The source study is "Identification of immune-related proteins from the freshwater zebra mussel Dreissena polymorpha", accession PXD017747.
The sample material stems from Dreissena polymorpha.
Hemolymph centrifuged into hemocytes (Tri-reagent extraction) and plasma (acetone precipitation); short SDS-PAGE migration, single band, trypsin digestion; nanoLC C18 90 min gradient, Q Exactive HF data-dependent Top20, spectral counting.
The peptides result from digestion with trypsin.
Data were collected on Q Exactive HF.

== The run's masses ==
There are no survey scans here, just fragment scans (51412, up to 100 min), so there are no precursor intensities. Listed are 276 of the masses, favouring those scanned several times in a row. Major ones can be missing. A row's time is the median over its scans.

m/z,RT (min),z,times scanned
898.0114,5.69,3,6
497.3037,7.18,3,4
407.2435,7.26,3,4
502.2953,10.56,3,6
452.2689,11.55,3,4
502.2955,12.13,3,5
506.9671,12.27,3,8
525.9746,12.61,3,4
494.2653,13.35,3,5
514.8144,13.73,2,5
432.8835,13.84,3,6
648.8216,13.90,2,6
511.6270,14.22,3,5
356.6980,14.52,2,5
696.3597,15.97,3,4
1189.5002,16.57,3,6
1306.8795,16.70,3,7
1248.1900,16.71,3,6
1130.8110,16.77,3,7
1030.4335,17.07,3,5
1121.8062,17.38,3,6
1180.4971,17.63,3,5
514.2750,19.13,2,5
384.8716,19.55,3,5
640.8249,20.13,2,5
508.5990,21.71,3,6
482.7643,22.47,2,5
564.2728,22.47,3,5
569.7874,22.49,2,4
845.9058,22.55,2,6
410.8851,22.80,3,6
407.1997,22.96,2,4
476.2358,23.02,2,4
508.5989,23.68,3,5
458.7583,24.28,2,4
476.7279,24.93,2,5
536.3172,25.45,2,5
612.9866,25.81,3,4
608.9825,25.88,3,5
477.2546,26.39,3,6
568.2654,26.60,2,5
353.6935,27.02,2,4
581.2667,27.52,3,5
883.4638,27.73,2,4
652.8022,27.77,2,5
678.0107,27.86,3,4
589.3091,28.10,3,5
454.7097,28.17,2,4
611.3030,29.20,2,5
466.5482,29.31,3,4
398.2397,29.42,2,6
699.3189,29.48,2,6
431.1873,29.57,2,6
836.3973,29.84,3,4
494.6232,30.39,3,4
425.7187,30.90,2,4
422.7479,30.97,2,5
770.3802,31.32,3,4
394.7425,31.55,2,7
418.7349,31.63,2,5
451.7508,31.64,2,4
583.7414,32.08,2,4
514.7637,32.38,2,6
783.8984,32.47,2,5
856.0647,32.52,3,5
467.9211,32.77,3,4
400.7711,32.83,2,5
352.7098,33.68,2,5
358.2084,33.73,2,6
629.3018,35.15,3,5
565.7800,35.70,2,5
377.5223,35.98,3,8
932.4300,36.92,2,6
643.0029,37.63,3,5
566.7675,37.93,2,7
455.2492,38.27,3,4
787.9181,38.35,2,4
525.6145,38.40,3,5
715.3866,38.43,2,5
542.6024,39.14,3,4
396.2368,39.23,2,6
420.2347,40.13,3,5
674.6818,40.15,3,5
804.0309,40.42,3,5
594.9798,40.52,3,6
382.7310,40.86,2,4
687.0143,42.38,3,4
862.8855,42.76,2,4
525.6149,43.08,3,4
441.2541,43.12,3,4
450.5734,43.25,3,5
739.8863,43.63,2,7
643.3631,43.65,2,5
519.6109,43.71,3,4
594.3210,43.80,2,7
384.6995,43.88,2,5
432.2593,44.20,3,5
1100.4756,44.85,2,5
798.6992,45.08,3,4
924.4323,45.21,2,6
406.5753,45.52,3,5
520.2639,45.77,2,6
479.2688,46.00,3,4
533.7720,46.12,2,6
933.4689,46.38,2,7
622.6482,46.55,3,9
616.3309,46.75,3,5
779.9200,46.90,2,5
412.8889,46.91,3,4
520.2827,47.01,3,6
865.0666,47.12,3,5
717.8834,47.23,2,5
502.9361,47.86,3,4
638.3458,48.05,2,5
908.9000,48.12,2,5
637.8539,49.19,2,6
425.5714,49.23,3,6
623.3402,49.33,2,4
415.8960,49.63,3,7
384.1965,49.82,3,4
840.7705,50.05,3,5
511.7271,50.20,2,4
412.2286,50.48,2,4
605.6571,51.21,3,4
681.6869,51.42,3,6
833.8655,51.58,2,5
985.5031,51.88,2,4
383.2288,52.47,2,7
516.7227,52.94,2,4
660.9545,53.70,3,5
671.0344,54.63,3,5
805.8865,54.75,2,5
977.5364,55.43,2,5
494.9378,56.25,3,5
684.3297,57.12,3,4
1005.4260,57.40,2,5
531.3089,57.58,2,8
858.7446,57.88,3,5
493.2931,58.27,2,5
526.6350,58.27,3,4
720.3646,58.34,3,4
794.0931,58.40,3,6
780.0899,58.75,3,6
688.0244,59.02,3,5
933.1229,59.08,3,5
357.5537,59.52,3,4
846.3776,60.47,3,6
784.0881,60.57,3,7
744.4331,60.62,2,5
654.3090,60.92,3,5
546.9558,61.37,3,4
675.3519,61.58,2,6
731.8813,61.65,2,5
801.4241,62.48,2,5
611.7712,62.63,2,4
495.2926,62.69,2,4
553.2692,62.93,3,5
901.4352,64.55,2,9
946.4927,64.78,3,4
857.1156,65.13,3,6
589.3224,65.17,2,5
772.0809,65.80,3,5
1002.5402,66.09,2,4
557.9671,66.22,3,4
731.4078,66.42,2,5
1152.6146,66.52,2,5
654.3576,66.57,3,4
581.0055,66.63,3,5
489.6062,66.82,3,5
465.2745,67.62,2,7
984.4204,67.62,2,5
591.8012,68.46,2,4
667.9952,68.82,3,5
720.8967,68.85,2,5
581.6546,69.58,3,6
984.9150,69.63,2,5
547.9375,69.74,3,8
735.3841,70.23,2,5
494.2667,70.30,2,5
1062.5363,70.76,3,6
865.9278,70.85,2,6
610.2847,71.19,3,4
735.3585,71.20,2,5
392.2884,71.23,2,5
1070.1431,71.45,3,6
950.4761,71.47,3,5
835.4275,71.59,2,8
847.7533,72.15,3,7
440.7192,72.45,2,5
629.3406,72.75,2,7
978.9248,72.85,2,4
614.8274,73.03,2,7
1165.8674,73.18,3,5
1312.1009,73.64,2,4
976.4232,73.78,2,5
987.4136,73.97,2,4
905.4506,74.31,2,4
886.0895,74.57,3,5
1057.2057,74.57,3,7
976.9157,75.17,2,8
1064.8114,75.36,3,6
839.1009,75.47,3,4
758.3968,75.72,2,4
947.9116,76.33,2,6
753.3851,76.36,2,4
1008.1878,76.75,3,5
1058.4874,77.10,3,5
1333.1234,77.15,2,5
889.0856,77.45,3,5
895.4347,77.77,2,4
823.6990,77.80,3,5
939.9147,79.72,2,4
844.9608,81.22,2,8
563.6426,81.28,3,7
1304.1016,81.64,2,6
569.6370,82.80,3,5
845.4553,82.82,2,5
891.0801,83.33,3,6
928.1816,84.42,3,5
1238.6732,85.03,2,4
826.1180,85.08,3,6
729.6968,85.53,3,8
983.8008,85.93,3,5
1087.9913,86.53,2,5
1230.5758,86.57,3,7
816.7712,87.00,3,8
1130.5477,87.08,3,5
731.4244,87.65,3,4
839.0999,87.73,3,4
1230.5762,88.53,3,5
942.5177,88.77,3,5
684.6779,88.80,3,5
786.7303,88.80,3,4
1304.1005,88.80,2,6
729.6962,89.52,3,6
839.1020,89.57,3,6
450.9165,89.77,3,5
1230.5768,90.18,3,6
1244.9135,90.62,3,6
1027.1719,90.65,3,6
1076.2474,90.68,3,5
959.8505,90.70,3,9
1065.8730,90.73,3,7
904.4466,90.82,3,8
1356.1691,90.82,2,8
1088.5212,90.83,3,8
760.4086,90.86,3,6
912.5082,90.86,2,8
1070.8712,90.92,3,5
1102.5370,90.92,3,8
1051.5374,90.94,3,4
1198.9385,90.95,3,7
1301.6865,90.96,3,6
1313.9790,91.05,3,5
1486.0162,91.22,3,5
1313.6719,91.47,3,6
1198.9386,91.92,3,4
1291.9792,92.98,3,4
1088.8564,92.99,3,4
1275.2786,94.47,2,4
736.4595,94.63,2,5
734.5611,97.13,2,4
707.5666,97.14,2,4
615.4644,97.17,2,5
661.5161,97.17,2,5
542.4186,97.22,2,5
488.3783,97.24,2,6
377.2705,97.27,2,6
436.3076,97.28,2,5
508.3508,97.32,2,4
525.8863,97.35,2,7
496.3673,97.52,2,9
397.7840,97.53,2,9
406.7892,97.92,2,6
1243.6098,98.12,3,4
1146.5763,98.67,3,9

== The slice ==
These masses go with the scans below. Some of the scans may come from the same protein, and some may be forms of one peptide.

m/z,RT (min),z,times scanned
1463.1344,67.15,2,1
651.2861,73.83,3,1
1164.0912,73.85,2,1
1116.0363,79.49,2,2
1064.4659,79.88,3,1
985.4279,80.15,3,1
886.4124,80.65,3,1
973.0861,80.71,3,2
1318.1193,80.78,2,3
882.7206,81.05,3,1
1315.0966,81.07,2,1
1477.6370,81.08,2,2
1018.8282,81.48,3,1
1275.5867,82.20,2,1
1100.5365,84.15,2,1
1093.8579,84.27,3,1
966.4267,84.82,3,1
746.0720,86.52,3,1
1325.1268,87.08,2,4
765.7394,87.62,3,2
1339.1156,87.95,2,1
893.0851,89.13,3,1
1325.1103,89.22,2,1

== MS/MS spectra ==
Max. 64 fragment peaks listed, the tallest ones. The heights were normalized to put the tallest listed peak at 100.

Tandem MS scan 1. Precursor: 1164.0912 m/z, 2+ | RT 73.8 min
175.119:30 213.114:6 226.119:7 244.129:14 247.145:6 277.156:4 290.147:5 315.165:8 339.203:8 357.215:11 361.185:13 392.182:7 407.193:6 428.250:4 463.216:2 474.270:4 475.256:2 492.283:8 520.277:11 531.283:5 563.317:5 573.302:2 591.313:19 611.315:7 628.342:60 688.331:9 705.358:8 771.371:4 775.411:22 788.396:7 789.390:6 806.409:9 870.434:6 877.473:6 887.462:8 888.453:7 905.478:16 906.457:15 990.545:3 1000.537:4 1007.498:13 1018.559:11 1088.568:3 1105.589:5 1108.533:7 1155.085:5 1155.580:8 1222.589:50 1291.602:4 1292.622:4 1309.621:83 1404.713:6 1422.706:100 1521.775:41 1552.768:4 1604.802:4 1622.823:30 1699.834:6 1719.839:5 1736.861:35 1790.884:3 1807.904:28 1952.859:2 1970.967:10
Match: KDLYANTVLSGGTTMFPGIADR (very high, 99%)
From: a variant or close relative of Actin (DPMN_090958, A0A9D4QYS5)
Peak assignments:
mz,ion
175.119,y1
290.147,y2
361.185,y3
474.270,y4
628.342,y6
775.411,y7
906.457,y8
1007.498,y9
1222.589,y12
1309.621,y13
1422.706,y14
1521.775,y15
1622.823,y16
1736.861,y17
1807.904,y18
1970.967,y19
244.129,b2
357.215,b3
520.277,b4
591.313,b5
705.358,b6
806.409,b7
905.478,b8
1018.559,b9
1105.589,b10
1552.768,b15
1699.834,b16
611.315,y6-NH3
1291.602,y13-H2O
1604.802,y16-H2O
1719.839,y17-NH3
1790.884,y18-NH3
226.119,b2-H2O
339.203,b3-H2O
573.302,b5-H2O
688.331,b6-NH3
788.396,b7-H2O
887.462,b8-H2O
888.453,b8-NH3
1088.568,b10-NH3
1404.713,b14-NH3
492.283,a4
563.317,a5
877.473,a8
1155.085,p-H2O++
1155.580,p-NH3++
277.156,internal LY
315.165,internal NTV
392.182,internal DLY
428.250,internal NTVL
463.216,internal DLYA

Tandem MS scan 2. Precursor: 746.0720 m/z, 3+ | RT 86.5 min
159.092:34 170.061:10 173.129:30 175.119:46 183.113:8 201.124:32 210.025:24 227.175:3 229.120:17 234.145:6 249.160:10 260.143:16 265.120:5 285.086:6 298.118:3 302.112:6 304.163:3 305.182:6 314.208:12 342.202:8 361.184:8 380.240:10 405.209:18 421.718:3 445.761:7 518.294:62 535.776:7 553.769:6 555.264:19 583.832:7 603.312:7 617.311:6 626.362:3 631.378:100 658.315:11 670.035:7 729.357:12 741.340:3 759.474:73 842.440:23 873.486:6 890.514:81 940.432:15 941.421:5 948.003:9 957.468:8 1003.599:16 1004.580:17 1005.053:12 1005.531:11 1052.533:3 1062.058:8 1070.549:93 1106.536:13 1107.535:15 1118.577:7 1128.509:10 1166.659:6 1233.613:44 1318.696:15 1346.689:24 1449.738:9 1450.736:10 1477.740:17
Match: LDLAGRDLTDYLMKILTER (very high, 98%)
From: a variant or close relative of Actin (DPMN_090958, A0A9D4QYS5)
Peak assignments:
mz,ion
175.119,y1
304.163,y2
405.209,y3
518.294,y4
631.378,y5
759.474,y6
380.240,y6++
890.514,y7
445.761,y7++
1003.599,y8
1166.659,y9
583.832,y9++
948.003,y16++
670.035,y17+++
1062.058,y18++
229.120,b2
342.202,b3
626.362,b6
1070.549,b10
535.776,b10++
1233.613,b11
617.311,b11++
1346.689,b12
1477.740,b13
873.486,y7-NH3
1052.533,b10-H2O
201.124,a2
314.208,a3
1318.696,a12
1449.738,a13
227.175,internal IL
260.143,internal MK
1450.736,a13 isotope

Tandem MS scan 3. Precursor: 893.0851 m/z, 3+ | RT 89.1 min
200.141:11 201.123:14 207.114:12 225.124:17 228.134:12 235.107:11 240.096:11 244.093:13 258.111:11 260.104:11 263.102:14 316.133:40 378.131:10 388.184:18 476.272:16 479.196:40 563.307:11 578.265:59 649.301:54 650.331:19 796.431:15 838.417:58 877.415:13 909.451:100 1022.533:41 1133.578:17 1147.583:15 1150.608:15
Match: [+42.0106]-LC[+57.0215]YVALDFDQEMQIASTSSSLEK (high, 90%)
From: a variant or close relative of Actin (DPMN_090958, A0A9D4QYS5)
Peak assignments:
mz,ion
476.272,y4
563.307,y5
650.331,y6
838.417,y8
909.451,y9
1022.533,y10
1150.608,y11
316.133,b2
479.196,b3
578.265,b4
649.301,b5
877.415,b7
1133.578,y11-NH3
201.123,internal SL
235.107,internal DF-CO
240.096,internal QE-H2O
244.093,internal DQ
258.111,internal QE
260.104,internal MQ
263.102,internal DF
378.131,internal DFD

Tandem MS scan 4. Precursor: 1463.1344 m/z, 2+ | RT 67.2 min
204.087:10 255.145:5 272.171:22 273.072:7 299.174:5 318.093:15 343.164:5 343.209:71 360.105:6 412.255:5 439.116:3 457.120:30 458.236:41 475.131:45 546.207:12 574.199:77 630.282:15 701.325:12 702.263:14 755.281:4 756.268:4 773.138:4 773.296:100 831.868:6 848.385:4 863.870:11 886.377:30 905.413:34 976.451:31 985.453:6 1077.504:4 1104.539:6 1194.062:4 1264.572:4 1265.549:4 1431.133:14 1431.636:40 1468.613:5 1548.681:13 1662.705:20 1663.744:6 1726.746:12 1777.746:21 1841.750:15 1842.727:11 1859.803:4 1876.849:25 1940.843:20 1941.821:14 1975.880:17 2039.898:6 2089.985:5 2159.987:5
Match: [+42.0106]-DDSDVQALVVDNGSGM[+15.9949]C[+57.0215]KAGFAGDDAPR (very high, 99%)
From: Actin (DPMN_090958, A0A9D4QYS5)
Peak assignments:
mz,ion
272.171,y2
343.209,y3
458.236,y4
630.282,y6
701.325,y7
848.385,y8
905.413,y9
976.451,y10
1104.539,y11
1264.572,y12
1468.613,y14
1726.746,y17
863.870,y17++
1841.750,y18
1940.843,y19
2039.898,y20
273.072,b2
360.105,b3
475.131,b4
574.199,b5
702.263,b6
773.296,b7
886.377,b8
985.453,b9
255.145,y2-NH3
1548.681,y16-CH4SO
831.868,y17-CH4SO++
1777.746,y18-CH4SO
457.120,b4-H2O
755.281,b7-H2O
756.268,b7-NH3
546.207,a5
1431.133,p-CH4SO++
299.174,internal VQA
318.093,internal DSD
343.164,internal DVQ
412.255,internal VQAL
1431.636,p-CH4SO++ isotope

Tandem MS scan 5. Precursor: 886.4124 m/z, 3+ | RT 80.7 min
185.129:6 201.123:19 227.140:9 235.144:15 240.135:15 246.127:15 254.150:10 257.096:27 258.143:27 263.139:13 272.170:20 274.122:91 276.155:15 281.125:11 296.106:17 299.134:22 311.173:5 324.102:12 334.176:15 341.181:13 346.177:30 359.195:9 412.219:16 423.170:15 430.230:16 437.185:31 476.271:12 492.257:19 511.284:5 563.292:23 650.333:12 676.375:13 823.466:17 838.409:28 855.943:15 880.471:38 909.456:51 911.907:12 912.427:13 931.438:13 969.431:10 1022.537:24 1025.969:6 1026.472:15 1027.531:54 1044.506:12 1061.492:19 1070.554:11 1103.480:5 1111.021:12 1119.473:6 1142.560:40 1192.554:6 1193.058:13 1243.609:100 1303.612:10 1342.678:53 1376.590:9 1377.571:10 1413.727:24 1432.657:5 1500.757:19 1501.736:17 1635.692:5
Compared with scan 3, this peptide measures about 20.02 Da lighter. Recurring here: that scan's y4, y6, y8, y9 and y10.
Match: LC[+57.0215]YVALDFDQEMQIASTSSSLEK + a sodium ion in place of a proton (+21.982 Da) (site open) (high, 90%)
From: a variant or close relative of Actin (DPMN_090958, A0A9D4QYS5)
Peak assignments:
mz,ion
276.155,y2
476.271,y4
650.333,y6
838.409,y8
909.456,y9
1022.537,y10
1432.657,y13
911.907,y16++
969.431,y17++
1025.969,y18++
1061.492,y19++
1111.021,y20++
1192.554,y21++
274.122,b2
437.185,b3
1376.590,b11
1635.692,b13
258.143,y2-H2O
246.127,a2
334.176,internal YVA
423.170,internal C[+57.0215]YV
1193.058,y21++ isotope

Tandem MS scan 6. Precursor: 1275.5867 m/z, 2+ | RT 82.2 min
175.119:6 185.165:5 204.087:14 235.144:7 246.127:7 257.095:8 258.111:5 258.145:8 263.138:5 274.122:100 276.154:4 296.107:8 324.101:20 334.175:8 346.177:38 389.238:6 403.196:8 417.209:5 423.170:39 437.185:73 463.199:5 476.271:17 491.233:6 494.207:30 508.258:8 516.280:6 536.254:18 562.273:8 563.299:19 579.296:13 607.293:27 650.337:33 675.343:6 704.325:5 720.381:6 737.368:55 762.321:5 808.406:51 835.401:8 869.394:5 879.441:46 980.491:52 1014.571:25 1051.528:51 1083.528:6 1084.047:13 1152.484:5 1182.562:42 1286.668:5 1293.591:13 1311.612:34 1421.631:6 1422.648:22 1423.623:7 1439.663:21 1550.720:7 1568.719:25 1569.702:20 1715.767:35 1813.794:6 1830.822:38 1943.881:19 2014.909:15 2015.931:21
Match: LC[+57.0215]YVALDFEQEMATAASSSSLEK (very high, 99%)
From: a variant or close relative of Actin (DPMN_090958, A0A9D4QYS5)
Peak assignments:
mz,ion
276.154,y2
389.238,y3
476.271,y4
563.299,y5
650.337,y6
737.368,y7
808.406,y8
879.441,y9
980.491,y10
1051.528,y11
1182.562,y12
1311.612,y13
1439.663,y14
1568.719,y15
1715.767,y16
1830.822,y17
1943.881,y18
2014.909,y19
274.122,b2
437.185,b3
536.254,b4
607.293,b5
720.381,b6
835.401,b7
1813.794,b16
258.145,y2-H2O
1293.591,y13-H2O
1421.631,y14-H2O
1422.648,y14-NH3
1550.720,y15-H2O
246.127,a2
508.258,a4
579.296,a5
235.144,internal YV-CO
263.138,internal YV
296.107,internal C[+57.0215]Y-CO
324.101,internal C[+57.0215]Y
334.175,internal YVA
423.170,internal C[+57.0215]YV
494.207,internal C[+57.0215]YVA

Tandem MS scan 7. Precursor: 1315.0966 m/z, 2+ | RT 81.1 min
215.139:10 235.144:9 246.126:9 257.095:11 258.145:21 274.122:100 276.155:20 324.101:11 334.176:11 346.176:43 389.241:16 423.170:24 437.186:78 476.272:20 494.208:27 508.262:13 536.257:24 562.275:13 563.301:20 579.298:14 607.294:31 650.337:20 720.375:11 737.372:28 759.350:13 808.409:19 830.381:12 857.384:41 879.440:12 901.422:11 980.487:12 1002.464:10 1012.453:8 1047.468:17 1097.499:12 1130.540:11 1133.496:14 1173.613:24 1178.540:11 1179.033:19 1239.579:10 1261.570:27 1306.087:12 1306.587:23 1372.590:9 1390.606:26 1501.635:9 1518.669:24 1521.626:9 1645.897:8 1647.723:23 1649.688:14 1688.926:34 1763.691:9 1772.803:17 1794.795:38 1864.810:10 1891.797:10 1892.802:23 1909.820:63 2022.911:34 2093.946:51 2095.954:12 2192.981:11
Match: LC[+57.0215]YVALDFEQEMQTAASSSSLEK and a sodium ion in place of a proton (+21.982 Da), position not fixed by the fragments (high, 90%)
From: a variant or close relative of Actin (DPMN_090958, A0A9D4QYS5)
Peak assignments:
mz,ion
276.155,y2
389.241,y3
476.272,y4
563.301,y5
650.337,y6
737.372,y7
808.409,y8
879.440,y9
980.487,y10
1239.579,y12
1647.723,y15
1794.795,y16
1909.820,y17
2022.911,y18
2093.946,y19
1047.468,y19++
2192.981,y20
1178.540,y21++
274.122,b2
437.186,b3
536.257,b4
607.294,b5
720.375,b6
1133.496,b9
1261.570,b10
1390.606,b11
1521.626,b12
1649.688,b13
1892.802,b16
258.145,y2-H2O
1891.797,y17-H2O
1372.590,b11-H2O
246.126,a2
508.262,a4
579.298,a5
1306.087,p-H2O++
1306.587,p-NH3++
324.101,internal C[+57.0215]Y
334.176,internal YVA
423.170,internal C[+57.0215]YV
494.208,internal C[+57.0215]YVA
1179.033,y21++ isotope

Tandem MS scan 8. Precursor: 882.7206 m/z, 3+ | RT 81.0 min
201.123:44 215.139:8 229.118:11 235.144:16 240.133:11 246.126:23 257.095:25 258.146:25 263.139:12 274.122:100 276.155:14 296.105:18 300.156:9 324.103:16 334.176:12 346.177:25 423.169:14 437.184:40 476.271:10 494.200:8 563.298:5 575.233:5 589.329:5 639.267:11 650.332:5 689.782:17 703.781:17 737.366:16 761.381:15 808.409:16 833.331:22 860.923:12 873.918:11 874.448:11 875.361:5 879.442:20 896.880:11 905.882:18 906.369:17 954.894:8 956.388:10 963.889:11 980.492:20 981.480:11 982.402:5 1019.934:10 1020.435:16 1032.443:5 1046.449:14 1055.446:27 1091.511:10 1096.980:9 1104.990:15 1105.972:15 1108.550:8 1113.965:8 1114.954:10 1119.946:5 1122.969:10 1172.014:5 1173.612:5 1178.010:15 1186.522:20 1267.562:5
Match: no confident match

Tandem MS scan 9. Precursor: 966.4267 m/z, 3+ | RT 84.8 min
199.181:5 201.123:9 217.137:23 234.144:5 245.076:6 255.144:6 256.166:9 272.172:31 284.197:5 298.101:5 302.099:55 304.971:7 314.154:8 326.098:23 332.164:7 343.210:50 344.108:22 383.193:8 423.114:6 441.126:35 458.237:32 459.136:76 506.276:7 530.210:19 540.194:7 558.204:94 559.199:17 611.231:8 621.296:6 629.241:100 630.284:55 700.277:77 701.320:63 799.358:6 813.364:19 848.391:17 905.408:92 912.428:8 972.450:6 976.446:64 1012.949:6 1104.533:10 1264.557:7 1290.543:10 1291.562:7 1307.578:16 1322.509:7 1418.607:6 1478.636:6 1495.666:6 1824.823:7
Match: C[+57.0215]DDEVAALVVDNGSGMC[+57.0215]KAGFAGDDAPR (high, 90%)
From: a variant or close relative of Actin (DPMN_090958, A0A9D4QYS5)
Peak assignments:
mz,ion
272.172,y2
343.210,y3
458.237,y4
630.284,y6
701.320,y7
848.391,y8
905.408,y9
976.446,y10
1104.533,y11
1264.557,y12
255.144,y2-NH3
256.166,internal AAL
284.197,internal ALV
302.099,internal DDA

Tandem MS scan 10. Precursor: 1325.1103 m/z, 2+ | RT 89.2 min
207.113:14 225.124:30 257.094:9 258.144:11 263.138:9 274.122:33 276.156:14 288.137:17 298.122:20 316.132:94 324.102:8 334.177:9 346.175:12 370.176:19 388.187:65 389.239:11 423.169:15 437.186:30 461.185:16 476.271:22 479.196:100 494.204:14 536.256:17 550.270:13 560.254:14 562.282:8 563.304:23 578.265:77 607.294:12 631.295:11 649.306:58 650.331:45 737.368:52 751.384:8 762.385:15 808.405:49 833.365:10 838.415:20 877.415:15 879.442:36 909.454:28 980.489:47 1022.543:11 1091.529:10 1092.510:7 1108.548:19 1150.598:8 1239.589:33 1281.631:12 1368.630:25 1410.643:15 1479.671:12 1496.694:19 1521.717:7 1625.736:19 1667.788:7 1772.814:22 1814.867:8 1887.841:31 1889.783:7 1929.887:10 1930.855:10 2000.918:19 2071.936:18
Relative to scan 7, this peptide measures about 20.03 Da heavier. The peaks in common include scan 7's y4, y5, y6, y7, y8, y9, y10 and y12.
Match: [+42.0106]-LC[+57.0215]YVALDFEQEMQTAASSSSLEK (moderate, 80%)
From: a variant or close relative of Actin (DPMN_090958, A0A9D4QYS5), if the peptide is right
Peak assignments:
mz,ion
276.156,y2
389.239,y3
476.271,y4
563.304,y5
650.331,y6
737.368,y7
808.405,y8
879.442,y9
980.489,y10
1108.548,y11
1239.589,y12
1368.630,y13
1496.694,y14
1625.736,y15
1772.814,y16
1887.841,y17
2000.918,y18
2071.936,y19
316.132,b2
479.196,b3
578.265,b4
649.306,b5
762.385,b6
877.415,b7
258.144,y2-H2O
1091.529,y11-NH3
1479.671,y14-NH3
298.122,b2-H2O
461.185,b3-H2O
560.254,b4-H2O
631.295,b5-H2O
288.137,a2
550.270,a4
263.138,internal YV
324.102,internal C[+57.0215]Y
334.177,internal YVA
423.169,internal C[+57.0215]YV
494.204,internal C[+57.0215]YVA

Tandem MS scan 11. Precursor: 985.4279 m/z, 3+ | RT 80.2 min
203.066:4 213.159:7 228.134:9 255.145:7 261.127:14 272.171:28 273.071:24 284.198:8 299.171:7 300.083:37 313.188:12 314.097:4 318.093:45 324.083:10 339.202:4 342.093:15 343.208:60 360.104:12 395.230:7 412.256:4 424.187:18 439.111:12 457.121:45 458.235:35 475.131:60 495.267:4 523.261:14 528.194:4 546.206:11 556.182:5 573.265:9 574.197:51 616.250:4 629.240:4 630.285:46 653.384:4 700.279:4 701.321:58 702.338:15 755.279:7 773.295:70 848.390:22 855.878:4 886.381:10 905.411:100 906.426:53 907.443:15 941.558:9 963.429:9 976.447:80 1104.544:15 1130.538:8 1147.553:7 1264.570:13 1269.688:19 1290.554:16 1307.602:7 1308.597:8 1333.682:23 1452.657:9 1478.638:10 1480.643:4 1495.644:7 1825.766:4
Match: no peptide assigned

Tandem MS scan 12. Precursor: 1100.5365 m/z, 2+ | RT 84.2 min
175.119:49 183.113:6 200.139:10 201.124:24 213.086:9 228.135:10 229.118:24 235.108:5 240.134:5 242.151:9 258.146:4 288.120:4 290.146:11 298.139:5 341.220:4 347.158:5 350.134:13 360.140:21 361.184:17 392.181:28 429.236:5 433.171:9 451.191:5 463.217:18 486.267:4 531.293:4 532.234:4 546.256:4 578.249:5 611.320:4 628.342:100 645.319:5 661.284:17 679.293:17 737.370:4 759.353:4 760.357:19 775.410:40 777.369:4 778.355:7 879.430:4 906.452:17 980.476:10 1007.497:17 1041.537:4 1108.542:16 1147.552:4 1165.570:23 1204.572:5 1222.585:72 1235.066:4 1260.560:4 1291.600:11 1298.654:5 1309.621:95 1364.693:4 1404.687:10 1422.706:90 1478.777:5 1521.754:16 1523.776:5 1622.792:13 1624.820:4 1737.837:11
Relative to scan 1, the neutral mass is about 127.11 Da lighter. Shared peaks include that scan's y6, y7, y8, y9, y12, y13, y14 and y15. Moved by the same mass: that scan's b6 to 578.249 (b5 here), b7 to 679.293 (b6 here), b8 to 778.355 (b7 here).
Match: DLYAN[+0.9840]TVLSGGTTMFPGIADR (very high, 99%)
From: a variant or close relative of Actin (DPMN_090958, A0A9D4QYS5)
Peak assignments:
mz,ion
175.119,y1
290.146,y2
361.184,y3
531.293,y5
628.342,y6
775.410,y7
906.452,y8
1007.497,y9
1108.542,y10
1165.570,y11
1222.585,y12
1309.621,y13
1422.706,y14
1521.754,y15
1737.837,y17
229.118,b2
392.181,b3
463.217,b4
578.249,b5
679.293,b6
778.355,b7
611.320,y6-NH3
546.256,y10-NH3++
1147.552,y11-H2O
1204.572,y12-H2O
1291.600,y13-H2O
1404.687,y14-H2O
661.284,b6-H2O
760.357,b7-H2O
201.124,a2
235.108,internal YA
240.134,internal LSG-H2O
242.151,internal GIA
258.146,internal LSG
288.120,internal AN[+0.9840]T
350.134,internal YAN[+0.9840]
429.236,internal N[+0.9840]TVL

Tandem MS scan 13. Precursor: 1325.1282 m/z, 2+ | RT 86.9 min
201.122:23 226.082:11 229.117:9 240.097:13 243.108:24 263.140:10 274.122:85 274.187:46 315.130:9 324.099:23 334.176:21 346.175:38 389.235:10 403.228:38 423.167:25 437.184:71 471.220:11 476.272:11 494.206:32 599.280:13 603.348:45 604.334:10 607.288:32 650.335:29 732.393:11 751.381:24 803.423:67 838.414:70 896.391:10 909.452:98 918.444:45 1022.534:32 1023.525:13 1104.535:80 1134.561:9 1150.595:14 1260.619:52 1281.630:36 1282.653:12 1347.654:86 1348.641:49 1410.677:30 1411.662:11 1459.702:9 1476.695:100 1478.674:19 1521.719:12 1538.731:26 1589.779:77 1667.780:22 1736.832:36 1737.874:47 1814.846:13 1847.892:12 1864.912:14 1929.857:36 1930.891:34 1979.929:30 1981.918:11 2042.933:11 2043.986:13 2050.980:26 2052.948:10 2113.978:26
Match: unidentified

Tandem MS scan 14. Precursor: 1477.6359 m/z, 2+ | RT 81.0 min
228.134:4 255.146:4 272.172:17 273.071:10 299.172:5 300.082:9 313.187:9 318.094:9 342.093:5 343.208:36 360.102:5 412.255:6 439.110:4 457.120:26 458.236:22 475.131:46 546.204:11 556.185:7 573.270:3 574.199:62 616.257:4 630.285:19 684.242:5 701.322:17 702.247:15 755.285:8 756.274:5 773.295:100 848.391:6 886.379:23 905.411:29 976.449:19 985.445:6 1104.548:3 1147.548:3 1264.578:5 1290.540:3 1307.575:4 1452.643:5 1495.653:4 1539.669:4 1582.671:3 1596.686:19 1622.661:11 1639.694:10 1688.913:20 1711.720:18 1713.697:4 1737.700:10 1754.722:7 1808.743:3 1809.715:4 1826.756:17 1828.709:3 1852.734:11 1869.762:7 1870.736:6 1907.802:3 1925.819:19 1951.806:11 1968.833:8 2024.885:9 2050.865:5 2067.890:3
Match: C[+57.0215]DEDVAALVIDNGSGMC[+57.0215]K[+43.0058]AGFAGDDAPR (low, 55%) or [+43.0058]-C[+57.0215]DEDVAALVIDNGSGMC[+57.0215]KAGFAGDDAPR (very low, 5%)
From: a variant or close relative of Actin (DPMN_090958, A0A9D4QYS5), if the peptide is right
Peak assignments for the leading candidate:
mz,ion
272.172,y2
343.208,y3
458.236,y4
630.285,y6
701.322,y7
848.391,y8
905.411,y9
976.449,y10
1147.548,y11
1307.575,y12
1495.653,y14
1582.671,y15
1639.694,y16
255.146,y2-NH3
1622.661,y16-NH3
342.093,internal DED-H2O
360.102,internal DED

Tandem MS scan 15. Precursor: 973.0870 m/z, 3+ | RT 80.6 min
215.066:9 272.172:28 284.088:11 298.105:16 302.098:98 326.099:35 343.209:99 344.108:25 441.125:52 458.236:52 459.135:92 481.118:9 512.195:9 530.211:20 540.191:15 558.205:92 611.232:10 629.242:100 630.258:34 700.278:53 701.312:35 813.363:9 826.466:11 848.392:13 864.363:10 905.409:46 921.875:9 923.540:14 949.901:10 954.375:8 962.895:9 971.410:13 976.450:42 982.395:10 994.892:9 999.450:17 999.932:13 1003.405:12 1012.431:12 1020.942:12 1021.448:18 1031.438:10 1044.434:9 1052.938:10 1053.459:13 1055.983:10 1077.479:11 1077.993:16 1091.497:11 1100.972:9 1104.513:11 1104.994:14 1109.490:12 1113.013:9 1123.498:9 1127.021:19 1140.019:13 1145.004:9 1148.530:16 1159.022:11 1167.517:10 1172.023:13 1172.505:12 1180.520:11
Match: YDEDIAGVVIDN[+0.9840]GSGM[+15.9949]C[+57.0215]KAGFAGDDAPR (high, 85%)
From: a variant or close relative of Actin (DPMN_090958, A0A9D4QYS5)
Peak assignments:
mz,ion
272.172,y2
343.209,y3
458.236,y4
701.312,y7
848.392,y8
905.409,y9
976.450,y10
864.363,y17++
921.875,y18++
1077.479,y21++
971.410,b18++
962.895,b18-NH3++
302.098,internal DDA

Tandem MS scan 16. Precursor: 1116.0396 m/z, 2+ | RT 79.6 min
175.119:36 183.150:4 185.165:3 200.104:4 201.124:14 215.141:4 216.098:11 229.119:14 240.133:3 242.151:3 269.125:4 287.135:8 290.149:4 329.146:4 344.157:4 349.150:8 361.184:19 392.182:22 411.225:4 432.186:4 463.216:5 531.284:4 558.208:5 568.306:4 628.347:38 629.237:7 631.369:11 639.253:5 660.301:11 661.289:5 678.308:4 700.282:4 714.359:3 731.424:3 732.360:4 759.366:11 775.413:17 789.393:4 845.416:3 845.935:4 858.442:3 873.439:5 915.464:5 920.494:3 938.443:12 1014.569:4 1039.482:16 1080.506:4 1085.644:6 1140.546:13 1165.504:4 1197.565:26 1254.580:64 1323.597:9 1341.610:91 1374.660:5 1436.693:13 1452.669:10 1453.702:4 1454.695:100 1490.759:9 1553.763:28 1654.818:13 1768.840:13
Compared with scan 12, this peptide measures about 31.01 Da heavier. Recurring here: scan 12's b3, b4, y1, y2, y3, y5, y6 and y7. Shifted by that mass: scan 12's y17 to 1768.840.
Match: DLYANTVLSGGTTM[+31.9898]FPGIADR (high, 90%)
From: a variant or close relative of Actin (DPMN_090958, A0A9D4QYS5)
Peak assignments:
mz,ion
175.119,y1
290.149,y2
361.184,y3
531.284,y5
628.347,y6
775.413,y7
938.443,y8
1039.482,y9
1140.546,y10
1197.565,y11
1254.580,y12
1341.610,y13
1454.695,y14
1553.763,y15
1654.818,y16
1768.840,y17
229.119,b2
392.182,b3
463.216,b4
678.308,b6
344.157,y3-NH3
1323.597,y13-H2O
1436.693,y14-H2O
660.301,b6-H2O
661.289,b6-NH3
759.366,b7-H2O
873.439,b8-NH3
201.124,a2
216.098,internal NT
242.151,internal GIA
269.125,internal ANT-H2O
287.135,internal ANT
349.150,internal YAN

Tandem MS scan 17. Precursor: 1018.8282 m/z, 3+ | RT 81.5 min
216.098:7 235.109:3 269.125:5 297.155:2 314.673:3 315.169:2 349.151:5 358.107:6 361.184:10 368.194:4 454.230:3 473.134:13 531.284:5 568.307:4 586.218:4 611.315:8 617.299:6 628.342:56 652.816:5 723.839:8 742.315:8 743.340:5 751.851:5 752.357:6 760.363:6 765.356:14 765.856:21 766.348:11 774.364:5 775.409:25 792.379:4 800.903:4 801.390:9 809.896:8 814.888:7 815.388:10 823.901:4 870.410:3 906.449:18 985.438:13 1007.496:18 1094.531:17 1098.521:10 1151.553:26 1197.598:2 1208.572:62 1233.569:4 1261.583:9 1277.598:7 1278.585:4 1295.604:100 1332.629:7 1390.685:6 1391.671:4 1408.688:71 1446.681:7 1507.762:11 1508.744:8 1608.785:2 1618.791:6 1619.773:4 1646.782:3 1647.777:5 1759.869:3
Match: C[+39.9949]DVDIRKDLYANTVLSGGSTMFPGIADR (moderate, 70%)
From: a variant or close relative of Actin (DPMN_090958, A0A9D4QYS5), if the peptide is right
Peak assignments:
mz,ion
361.184,y3
531.284,y5
628.342,y6
314.673,y6++
775.409,y7
906.449,y8
1007.496,y9
1094.531,y10
1151.553,y11
1208.572,y12
1295.604,y13
1408.688,y14
1507.762,y15
1608.785,y16
358.107,b3
473.134,b4
586.218,b5
742.315,b6
870.410,b7
985.438,b8
1098.521,b9
1261.583,b10
1332.629,b11
1446.681,b12
723.839,b12++
774.364,b13++
1646.782,b14
823.901,b14++
1759.869,b15
611.315,y6-NH3
1277.598,y13-H2O
1278.585,y13-NH3
1390.685,y14-H2O
1391.671,y14-NH3
765.356,b13-H2O++
765.856,b13-NH3++
814.888,b14-H2O++
815.388,b14-NH3++
1618.791,a14
216.098,internal NT
235.109,internal YA
297.155,internal NTV-H2O
315.169,internal NTV
349.151,internal YAN
454.230,internal PGIAD
1647.777,b14 isotope

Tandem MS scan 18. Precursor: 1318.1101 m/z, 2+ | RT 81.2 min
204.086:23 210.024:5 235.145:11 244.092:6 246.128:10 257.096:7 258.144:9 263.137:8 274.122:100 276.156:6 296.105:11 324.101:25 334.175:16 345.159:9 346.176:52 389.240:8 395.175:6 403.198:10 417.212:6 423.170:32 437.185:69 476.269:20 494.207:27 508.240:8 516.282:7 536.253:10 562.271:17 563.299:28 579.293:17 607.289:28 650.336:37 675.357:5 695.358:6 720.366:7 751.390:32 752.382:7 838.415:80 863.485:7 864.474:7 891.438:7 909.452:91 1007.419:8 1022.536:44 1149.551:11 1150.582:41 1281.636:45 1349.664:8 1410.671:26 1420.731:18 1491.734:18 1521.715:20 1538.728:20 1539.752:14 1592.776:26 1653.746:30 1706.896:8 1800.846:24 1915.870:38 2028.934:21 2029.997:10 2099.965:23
Compared with scan 5, the neutral mass is about 22.01 Da lighter. Recurring here: scan 5's b2, b3, y2, y4, y6, y8, y9 and y10. Moved by the same mass: scan 5's y13 to 1410.671.
Match: LC[+57.0215]YVALDFDQEMQIASTSSSLEK (high, 90%)
From: a variant or close relative of Actin (DPMN_090958, A0A9D4QYS5)
Peak assignments:
mz,ion
276.156,y2
389.240,y3
476.269,y4
563.299,y5
650.336,y6
751.390,y7
838.415,y8
909.452,y9
1022.536,y10
1150.582,y11
1281.636,y12
1410.671,y13
1538.728,y14
1653.746,y15
1800.846,y16
1915.870,y17
2028.934,y18
2099.965,y19
274.122,b2
437.185,b3
536.253,b4
607.289,b5
720.366,b6
258.144,y2-H2O
891.438,y9-H2O
1521.715,y14-NH3
246.128,a2
579.293,a5
235.145,internal YV-CO
244.092,internal DQ
263.137,internal YV
296.105,internal C[+57.0215]Y-CO
324.101,internal C[+57.0215]Y
334.175,internal YVA
423.170,internal C[+57.0215]YV
494.207,internal C[+57.0215]YVA

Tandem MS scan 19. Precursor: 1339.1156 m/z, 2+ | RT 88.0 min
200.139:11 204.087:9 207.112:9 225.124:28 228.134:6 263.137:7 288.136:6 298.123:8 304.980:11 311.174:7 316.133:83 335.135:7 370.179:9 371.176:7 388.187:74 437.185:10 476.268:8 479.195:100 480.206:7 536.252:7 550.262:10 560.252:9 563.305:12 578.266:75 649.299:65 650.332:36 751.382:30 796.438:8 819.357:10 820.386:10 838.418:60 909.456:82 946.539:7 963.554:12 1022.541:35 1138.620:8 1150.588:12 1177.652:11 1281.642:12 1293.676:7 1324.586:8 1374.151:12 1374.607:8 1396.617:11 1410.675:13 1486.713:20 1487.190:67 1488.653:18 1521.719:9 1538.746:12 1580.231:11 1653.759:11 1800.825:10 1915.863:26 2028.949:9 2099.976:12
Same neutral mass as scan 3, in a different charge state. Shared peaks include scan 3's b5, y4, y5, y6, y8, y9, y10 and y11.
Match: [+42.0106]-LC[+57.0215]YVALDFDQEMQIASTSSSLEK (high, 90%)
From: a variant or close relative of Actin (DPMN_090958, A0A9D4QYS5)
Peak assignments:
mz,ion
476.268,y4
563.305,y5
650.332,y6
751.382,y7
838.418,y8
909.456,y9
1022.541,y10
1150.588,y11
1281.642,y12
1410.675,y13
1538.746,y14
1653.759,y15
1800.825,y16
1915.863,y17
2028.949,y18
2099.976,y19
316.133,b2
479.195,b3
578.266,b4
649.299,b5
1396.617,b11
1521.719,y14-NH3
298.123,b2-H2O
560.252,b4-H2O
288.136,a2
263.137,internal YV

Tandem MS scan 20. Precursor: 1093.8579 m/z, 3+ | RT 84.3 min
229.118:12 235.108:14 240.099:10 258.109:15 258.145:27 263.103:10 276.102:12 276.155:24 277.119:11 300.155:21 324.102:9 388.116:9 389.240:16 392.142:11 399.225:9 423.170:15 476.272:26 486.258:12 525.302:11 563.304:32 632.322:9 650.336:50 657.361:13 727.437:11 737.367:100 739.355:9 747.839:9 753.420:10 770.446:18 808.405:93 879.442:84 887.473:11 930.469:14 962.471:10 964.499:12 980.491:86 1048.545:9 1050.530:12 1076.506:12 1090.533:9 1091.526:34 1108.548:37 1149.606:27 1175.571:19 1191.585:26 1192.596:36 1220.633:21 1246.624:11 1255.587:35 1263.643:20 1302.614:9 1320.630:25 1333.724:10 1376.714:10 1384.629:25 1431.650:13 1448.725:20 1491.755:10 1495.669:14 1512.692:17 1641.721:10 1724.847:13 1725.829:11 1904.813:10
Relative to scan 7, the neutral mass is about 650.37 Da heavier. Shared peaks include that scan's y3, y4, y5, y6, y7, y8, y9 and y10.
Match: DIKEK[+43.0058]LC[+57.0215]YVALDFEQEM[+15.9949]QTAASSSSLEK (high, 85%) or DIK[+43.0058]EKLC[+57.0215]YVALDFEQEM[+15.9949]QTAASSSSLEK (very low, 5%)
From: a variant or close relative of Actin (DPMN_090958, A0A9D4QYS5)
Peak assignments for the leading candidate:
mz,ion
276.155,y2
389.240,y3
476.272,y4
563.304,y5
650.336,y6
737.367,y7
808.405,y8
879.442,y9
980.491,y10
1108.548,y11
1255.587,y12
1384.629,y13
1512.692,y14
1641.721,y15
229.118,b2
486.258,b4
657.361,b5
770.446,b6
930.469,b7
1192.596,b9
1263.643,b10
632.322,b10++
1376.714,b11
1491.755,b12
258.145,y2-H2O
962.471,y10-H2O
1090.533,y11-H2O
1091.526,y11-NH3
1191.585,y12-CH4SO
1320.630,y13-CH4SO
1495.669,y14-NH3
747.839,y14-H2O++
753.420,b6-NH3
1076.506,b8-NH3
1175.571,b9-NH3
1246.624,b10-NH3
235.108,internal DF-CO
240.099,internal EQ-H2O
258.109,internal EQ
263.103,internal DF
276.102,internal M[+15.9949]Q
277.119,internal FE
300.155,internal ALD
324.102,internal C[+57.0215]Y
392.142,internal DFE
399.225,internal VALD
423.170,internal C[+57.0215]YV

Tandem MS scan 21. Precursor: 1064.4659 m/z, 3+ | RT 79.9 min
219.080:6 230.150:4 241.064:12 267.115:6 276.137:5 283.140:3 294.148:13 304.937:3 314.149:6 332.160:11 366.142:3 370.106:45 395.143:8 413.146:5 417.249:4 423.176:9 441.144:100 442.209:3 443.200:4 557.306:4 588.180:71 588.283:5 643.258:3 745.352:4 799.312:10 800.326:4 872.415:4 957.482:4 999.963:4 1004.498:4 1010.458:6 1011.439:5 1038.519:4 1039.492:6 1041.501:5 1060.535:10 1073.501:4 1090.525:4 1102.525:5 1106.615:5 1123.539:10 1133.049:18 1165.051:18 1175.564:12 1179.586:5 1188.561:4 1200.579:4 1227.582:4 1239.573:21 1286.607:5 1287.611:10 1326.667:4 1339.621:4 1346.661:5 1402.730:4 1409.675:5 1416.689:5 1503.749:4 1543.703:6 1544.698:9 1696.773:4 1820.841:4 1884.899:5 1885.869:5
Match: C[+39.9949]PESMFQPSFLGMESAGIHETTYNSIM[+15.9949]K (low, 40%)
From: a variant or close relative of Actin (DPMN_090958, A0A9D4QYS5), if the peptide is right
Peak assignments:
mz,ion
294.148,y2
872.415,y7
1102.525,y9
1239.573,y10
1409.675,y12
1696.773,y15
1165.051,y21++
241.064,b2
370.106,b3
588.180,b5
230.150,y2-CH4SO
276.137,y2-H2O
1175.564,y10-CH4SO
1503.749,y14-CH4SO
1820.841,y17-CH4SO
1133.049,y21-CH4SO++
314.149,internal PSF-H2O
332.160,internal PSF

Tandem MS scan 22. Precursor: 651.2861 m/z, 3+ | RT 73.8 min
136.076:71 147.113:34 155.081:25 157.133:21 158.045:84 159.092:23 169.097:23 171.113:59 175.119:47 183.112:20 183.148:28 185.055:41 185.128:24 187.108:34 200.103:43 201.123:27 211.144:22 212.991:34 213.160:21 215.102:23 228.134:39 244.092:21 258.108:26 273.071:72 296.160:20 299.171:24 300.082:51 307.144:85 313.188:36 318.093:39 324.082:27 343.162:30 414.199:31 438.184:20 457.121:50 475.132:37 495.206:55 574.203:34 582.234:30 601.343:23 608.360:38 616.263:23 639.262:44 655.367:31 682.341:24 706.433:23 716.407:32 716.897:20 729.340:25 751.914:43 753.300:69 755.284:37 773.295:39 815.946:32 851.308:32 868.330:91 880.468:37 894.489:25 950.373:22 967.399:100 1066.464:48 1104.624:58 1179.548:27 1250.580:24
Compared with scan 4, the neutral mass is about 973.42 Da lighter. The peaks in common include that scan's b2, b4, b5 and b7. Moved by the same mass: that scan's y14 to 495.206 (y4 here), y18 to 868.330 (y8 here), y20 to 1066.464 (y10 here).
Match: [+42.0106]-DDSDVQALVVDNGSGMC[+57.0215]K (very high, 99%)
From: Actin (DPMN_090958, A0A9D4QYS5)
Peak assignments:
mz,ion
147.113,y1
307.144,y2
438.184,y3
495.206,y4
582.234,y5
639.262,y6
753.300,y7
868.330,y8
967.399,y9
1066.464,y10
1179.548,y11
1250.580,y12
158.045,b1
273.071,b2
475.132,b4
574.203,b5
773.295,b7
851.308,y8-NH3
950.373,y9-NH3
457.121,b4-H2O
755.284,b7-H2O
157.133,internal AL-CO
185.128,internal AL
187.108,internal DV-CO
200.103,internal QA
213.160,internal LV
215.102,internal DV
228.134,internal VQ
299.171,internal VQA
300.082,internal DSD-H2O
313.188,internal QAL
318.093,internal DSD
343.162,internal DVQ
414.199,internal DVQA

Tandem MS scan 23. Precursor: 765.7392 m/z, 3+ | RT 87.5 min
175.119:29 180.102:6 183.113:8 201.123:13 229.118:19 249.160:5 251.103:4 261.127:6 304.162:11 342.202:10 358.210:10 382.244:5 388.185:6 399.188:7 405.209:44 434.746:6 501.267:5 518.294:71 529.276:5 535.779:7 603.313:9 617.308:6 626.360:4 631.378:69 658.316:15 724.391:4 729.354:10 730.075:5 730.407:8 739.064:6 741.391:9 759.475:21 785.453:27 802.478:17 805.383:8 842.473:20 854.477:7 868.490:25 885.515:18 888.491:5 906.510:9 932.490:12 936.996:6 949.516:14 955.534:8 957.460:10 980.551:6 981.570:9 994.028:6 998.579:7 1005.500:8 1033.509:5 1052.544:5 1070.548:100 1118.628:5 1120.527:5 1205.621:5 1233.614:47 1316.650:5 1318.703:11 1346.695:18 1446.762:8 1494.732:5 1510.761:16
Against scan 2, the neutral mass is about 59.00 Da heavier. Recurring here: scan 2's b11, b11++, b12, y1, y2, y3, y4 and y5. Moved by the same mass: that scan's y7 to 949.516.
Match: LDLAGRDLTDYLM[+15.9949]K[+43.0058]ILTER (high, 90%)
From: a variant or close relative of Actin (DPMN_090958, A0A9D4QYS5)
Peak assignments:
mz,ion
175.119,y1
304.162,y2
405.209,y3
518.294,y4
631.378,y5
802.478,y6
949.516,y7
229.118,b2
342.202,b3
626.360,b6
741.391,b7
854.477,b8
1070.548,b10
535.779,b10++
1233.614,b11
617.308,b11++
1346.695,b12
388.185,y3-NH3
501.267,y4-NH3
785.453,y6-NH3
885.515,y7-CH4SO
932.490,y7-NH3
1052.544,b10-H2O
936.996,b16-H2O++
201.123,a2
1205.621,a11
1318.703,a12
261.127,internal LM[+15.9949]

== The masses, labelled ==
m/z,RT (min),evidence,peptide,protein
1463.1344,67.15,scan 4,[+42.0106]-DDSDVQALVVDNGSGM[+15.9949]C[+57.0215]KAGFAGDDAPR,Actin (A0A9D4QYS5)
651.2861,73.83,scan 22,[+42.0106]-DDSDVQALVVDNGSGMC[+57.0215]K,Actin (A0A9D4QYS5)
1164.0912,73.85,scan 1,KDLYANTVLSGGTTMFPGIADR,a variant or close relative of Actin (A0A9D4QYS5)
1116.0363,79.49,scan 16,DLYANTVLSGGTTM[+31.9898]FPGIADR,a variant or close relative of Actin (A0A9D4QYS5)
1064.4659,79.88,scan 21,C[+39.9949]PESMFQPSFLGMESAGIHETTYNSIM[+15.9949]K (only a guess),"a variant or close relative of Actin (A0A9D4QYS5), if the peptide is right"
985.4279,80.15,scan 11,unknown,-
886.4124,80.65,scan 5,LC[+57.0215]YVALDFDQEMQIASTSSSLEK with a sodium ion in place of a proton (+21.982 Da) (unlocalised),a variant or close relative of Actin (A0A9D4QYS5)
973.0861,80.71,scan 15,YDEDIAGVVIDN[+0.9840]GSGM[+15.9949]C[+57.0215]KAGFAGDDAPR,a variant or close relative of Actin (A0A9D4QYS5)
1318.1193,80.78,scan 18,LC[+57.0215]YVALDFDQEMQIASTSSSLEK,a variant or close relative of Actin (A0A9D4QYS5)
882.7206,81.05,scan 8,unknown,-
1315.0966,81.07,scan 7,LC[+57.0215]YVALDFEQEMQTAASSSSLEK + a sodium ion in place of a proton (+21.982 Da) (site open),a variant or close relative of Actin (A0A9D4QYS5)
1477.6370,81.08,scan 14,C[+57.0215]DEDVAALVIDNGSGMC[+57.0215]K[+43.0058]AGFAGDDAPR (uncertain),"a variant or close relative of Actin (A0A9D4QYS5), if the peptide is right"
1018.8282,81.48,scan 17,C[+39.9949]DVDIRKDLYANTVLSGGSTMFPGIADR (uncertain),"a variant or close relative of Actin (A0A9D4QYS5), if the peptide is right"
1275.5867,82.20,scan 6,LC[+57.0215]YVALDFEQEMATAASSSSLEK,a variant or close relative of Actin (A0A9D4QYS5)
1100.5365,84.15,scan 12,DLYAN[+0.9840]TVLSGGTTMFPGIADR,a variant or close relative of Actin (A0A9D4QYS5)
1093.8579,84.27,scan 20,DIKEK[+43.0058]LC[+57.0215]YVALDFEQEM[+15.9949]QTAASSSSLEK (site uncertain),a variant or close relative of Actin (A0A9D4QYS5)
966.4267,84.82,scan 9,C[+57.0215]DDEVAALVVDNGSGMC[+57.0215]KAGFAGDDAPR,a variant or close relative of Actin (A0A9D4QYS5)
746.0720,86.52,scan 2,LDLAGRDLTDYLMKILTER,a variant or close relative of Actin (A0A9D4QYS5)
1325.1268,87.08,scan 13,unknown,-
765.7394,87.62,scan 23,LDLAGRDLTDYLM[+15.9949]K[+43.0058]ILTER,a variant or close relative of Actin (A0A9D4QYS5)
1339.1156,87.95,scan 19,[+42.0106]-LC[+57.0215]YVALDFDQEMQIASTSSSLEK,a variant or close relative of Actin (A0A9D4QYS5)
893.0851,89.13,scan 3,[+42.0106]-LC[+57.0215]YVALDFDQEMQIASTSSSLEK,a variant or close relative of Actin (A0A9D4QYS5)
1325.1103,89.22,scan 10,[+42.0106]-LC[+57.0215]YVALDFEQEMQTAASSSSLEK (uncertain),"a variant or close relative of Actin (A0A9D4QYS5), if the peptide is right"

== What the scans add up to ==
- Scans 1, 2, 3, 4, 5, 6, 7, 9, 12, 15, 16, 18, 19, 20, 22 and 23: 11 peptides of Actin (DPMN_090958, A0A9D4QYS5) or of its close relatives. Scans 10, 14, 17 and 21 may belong here too.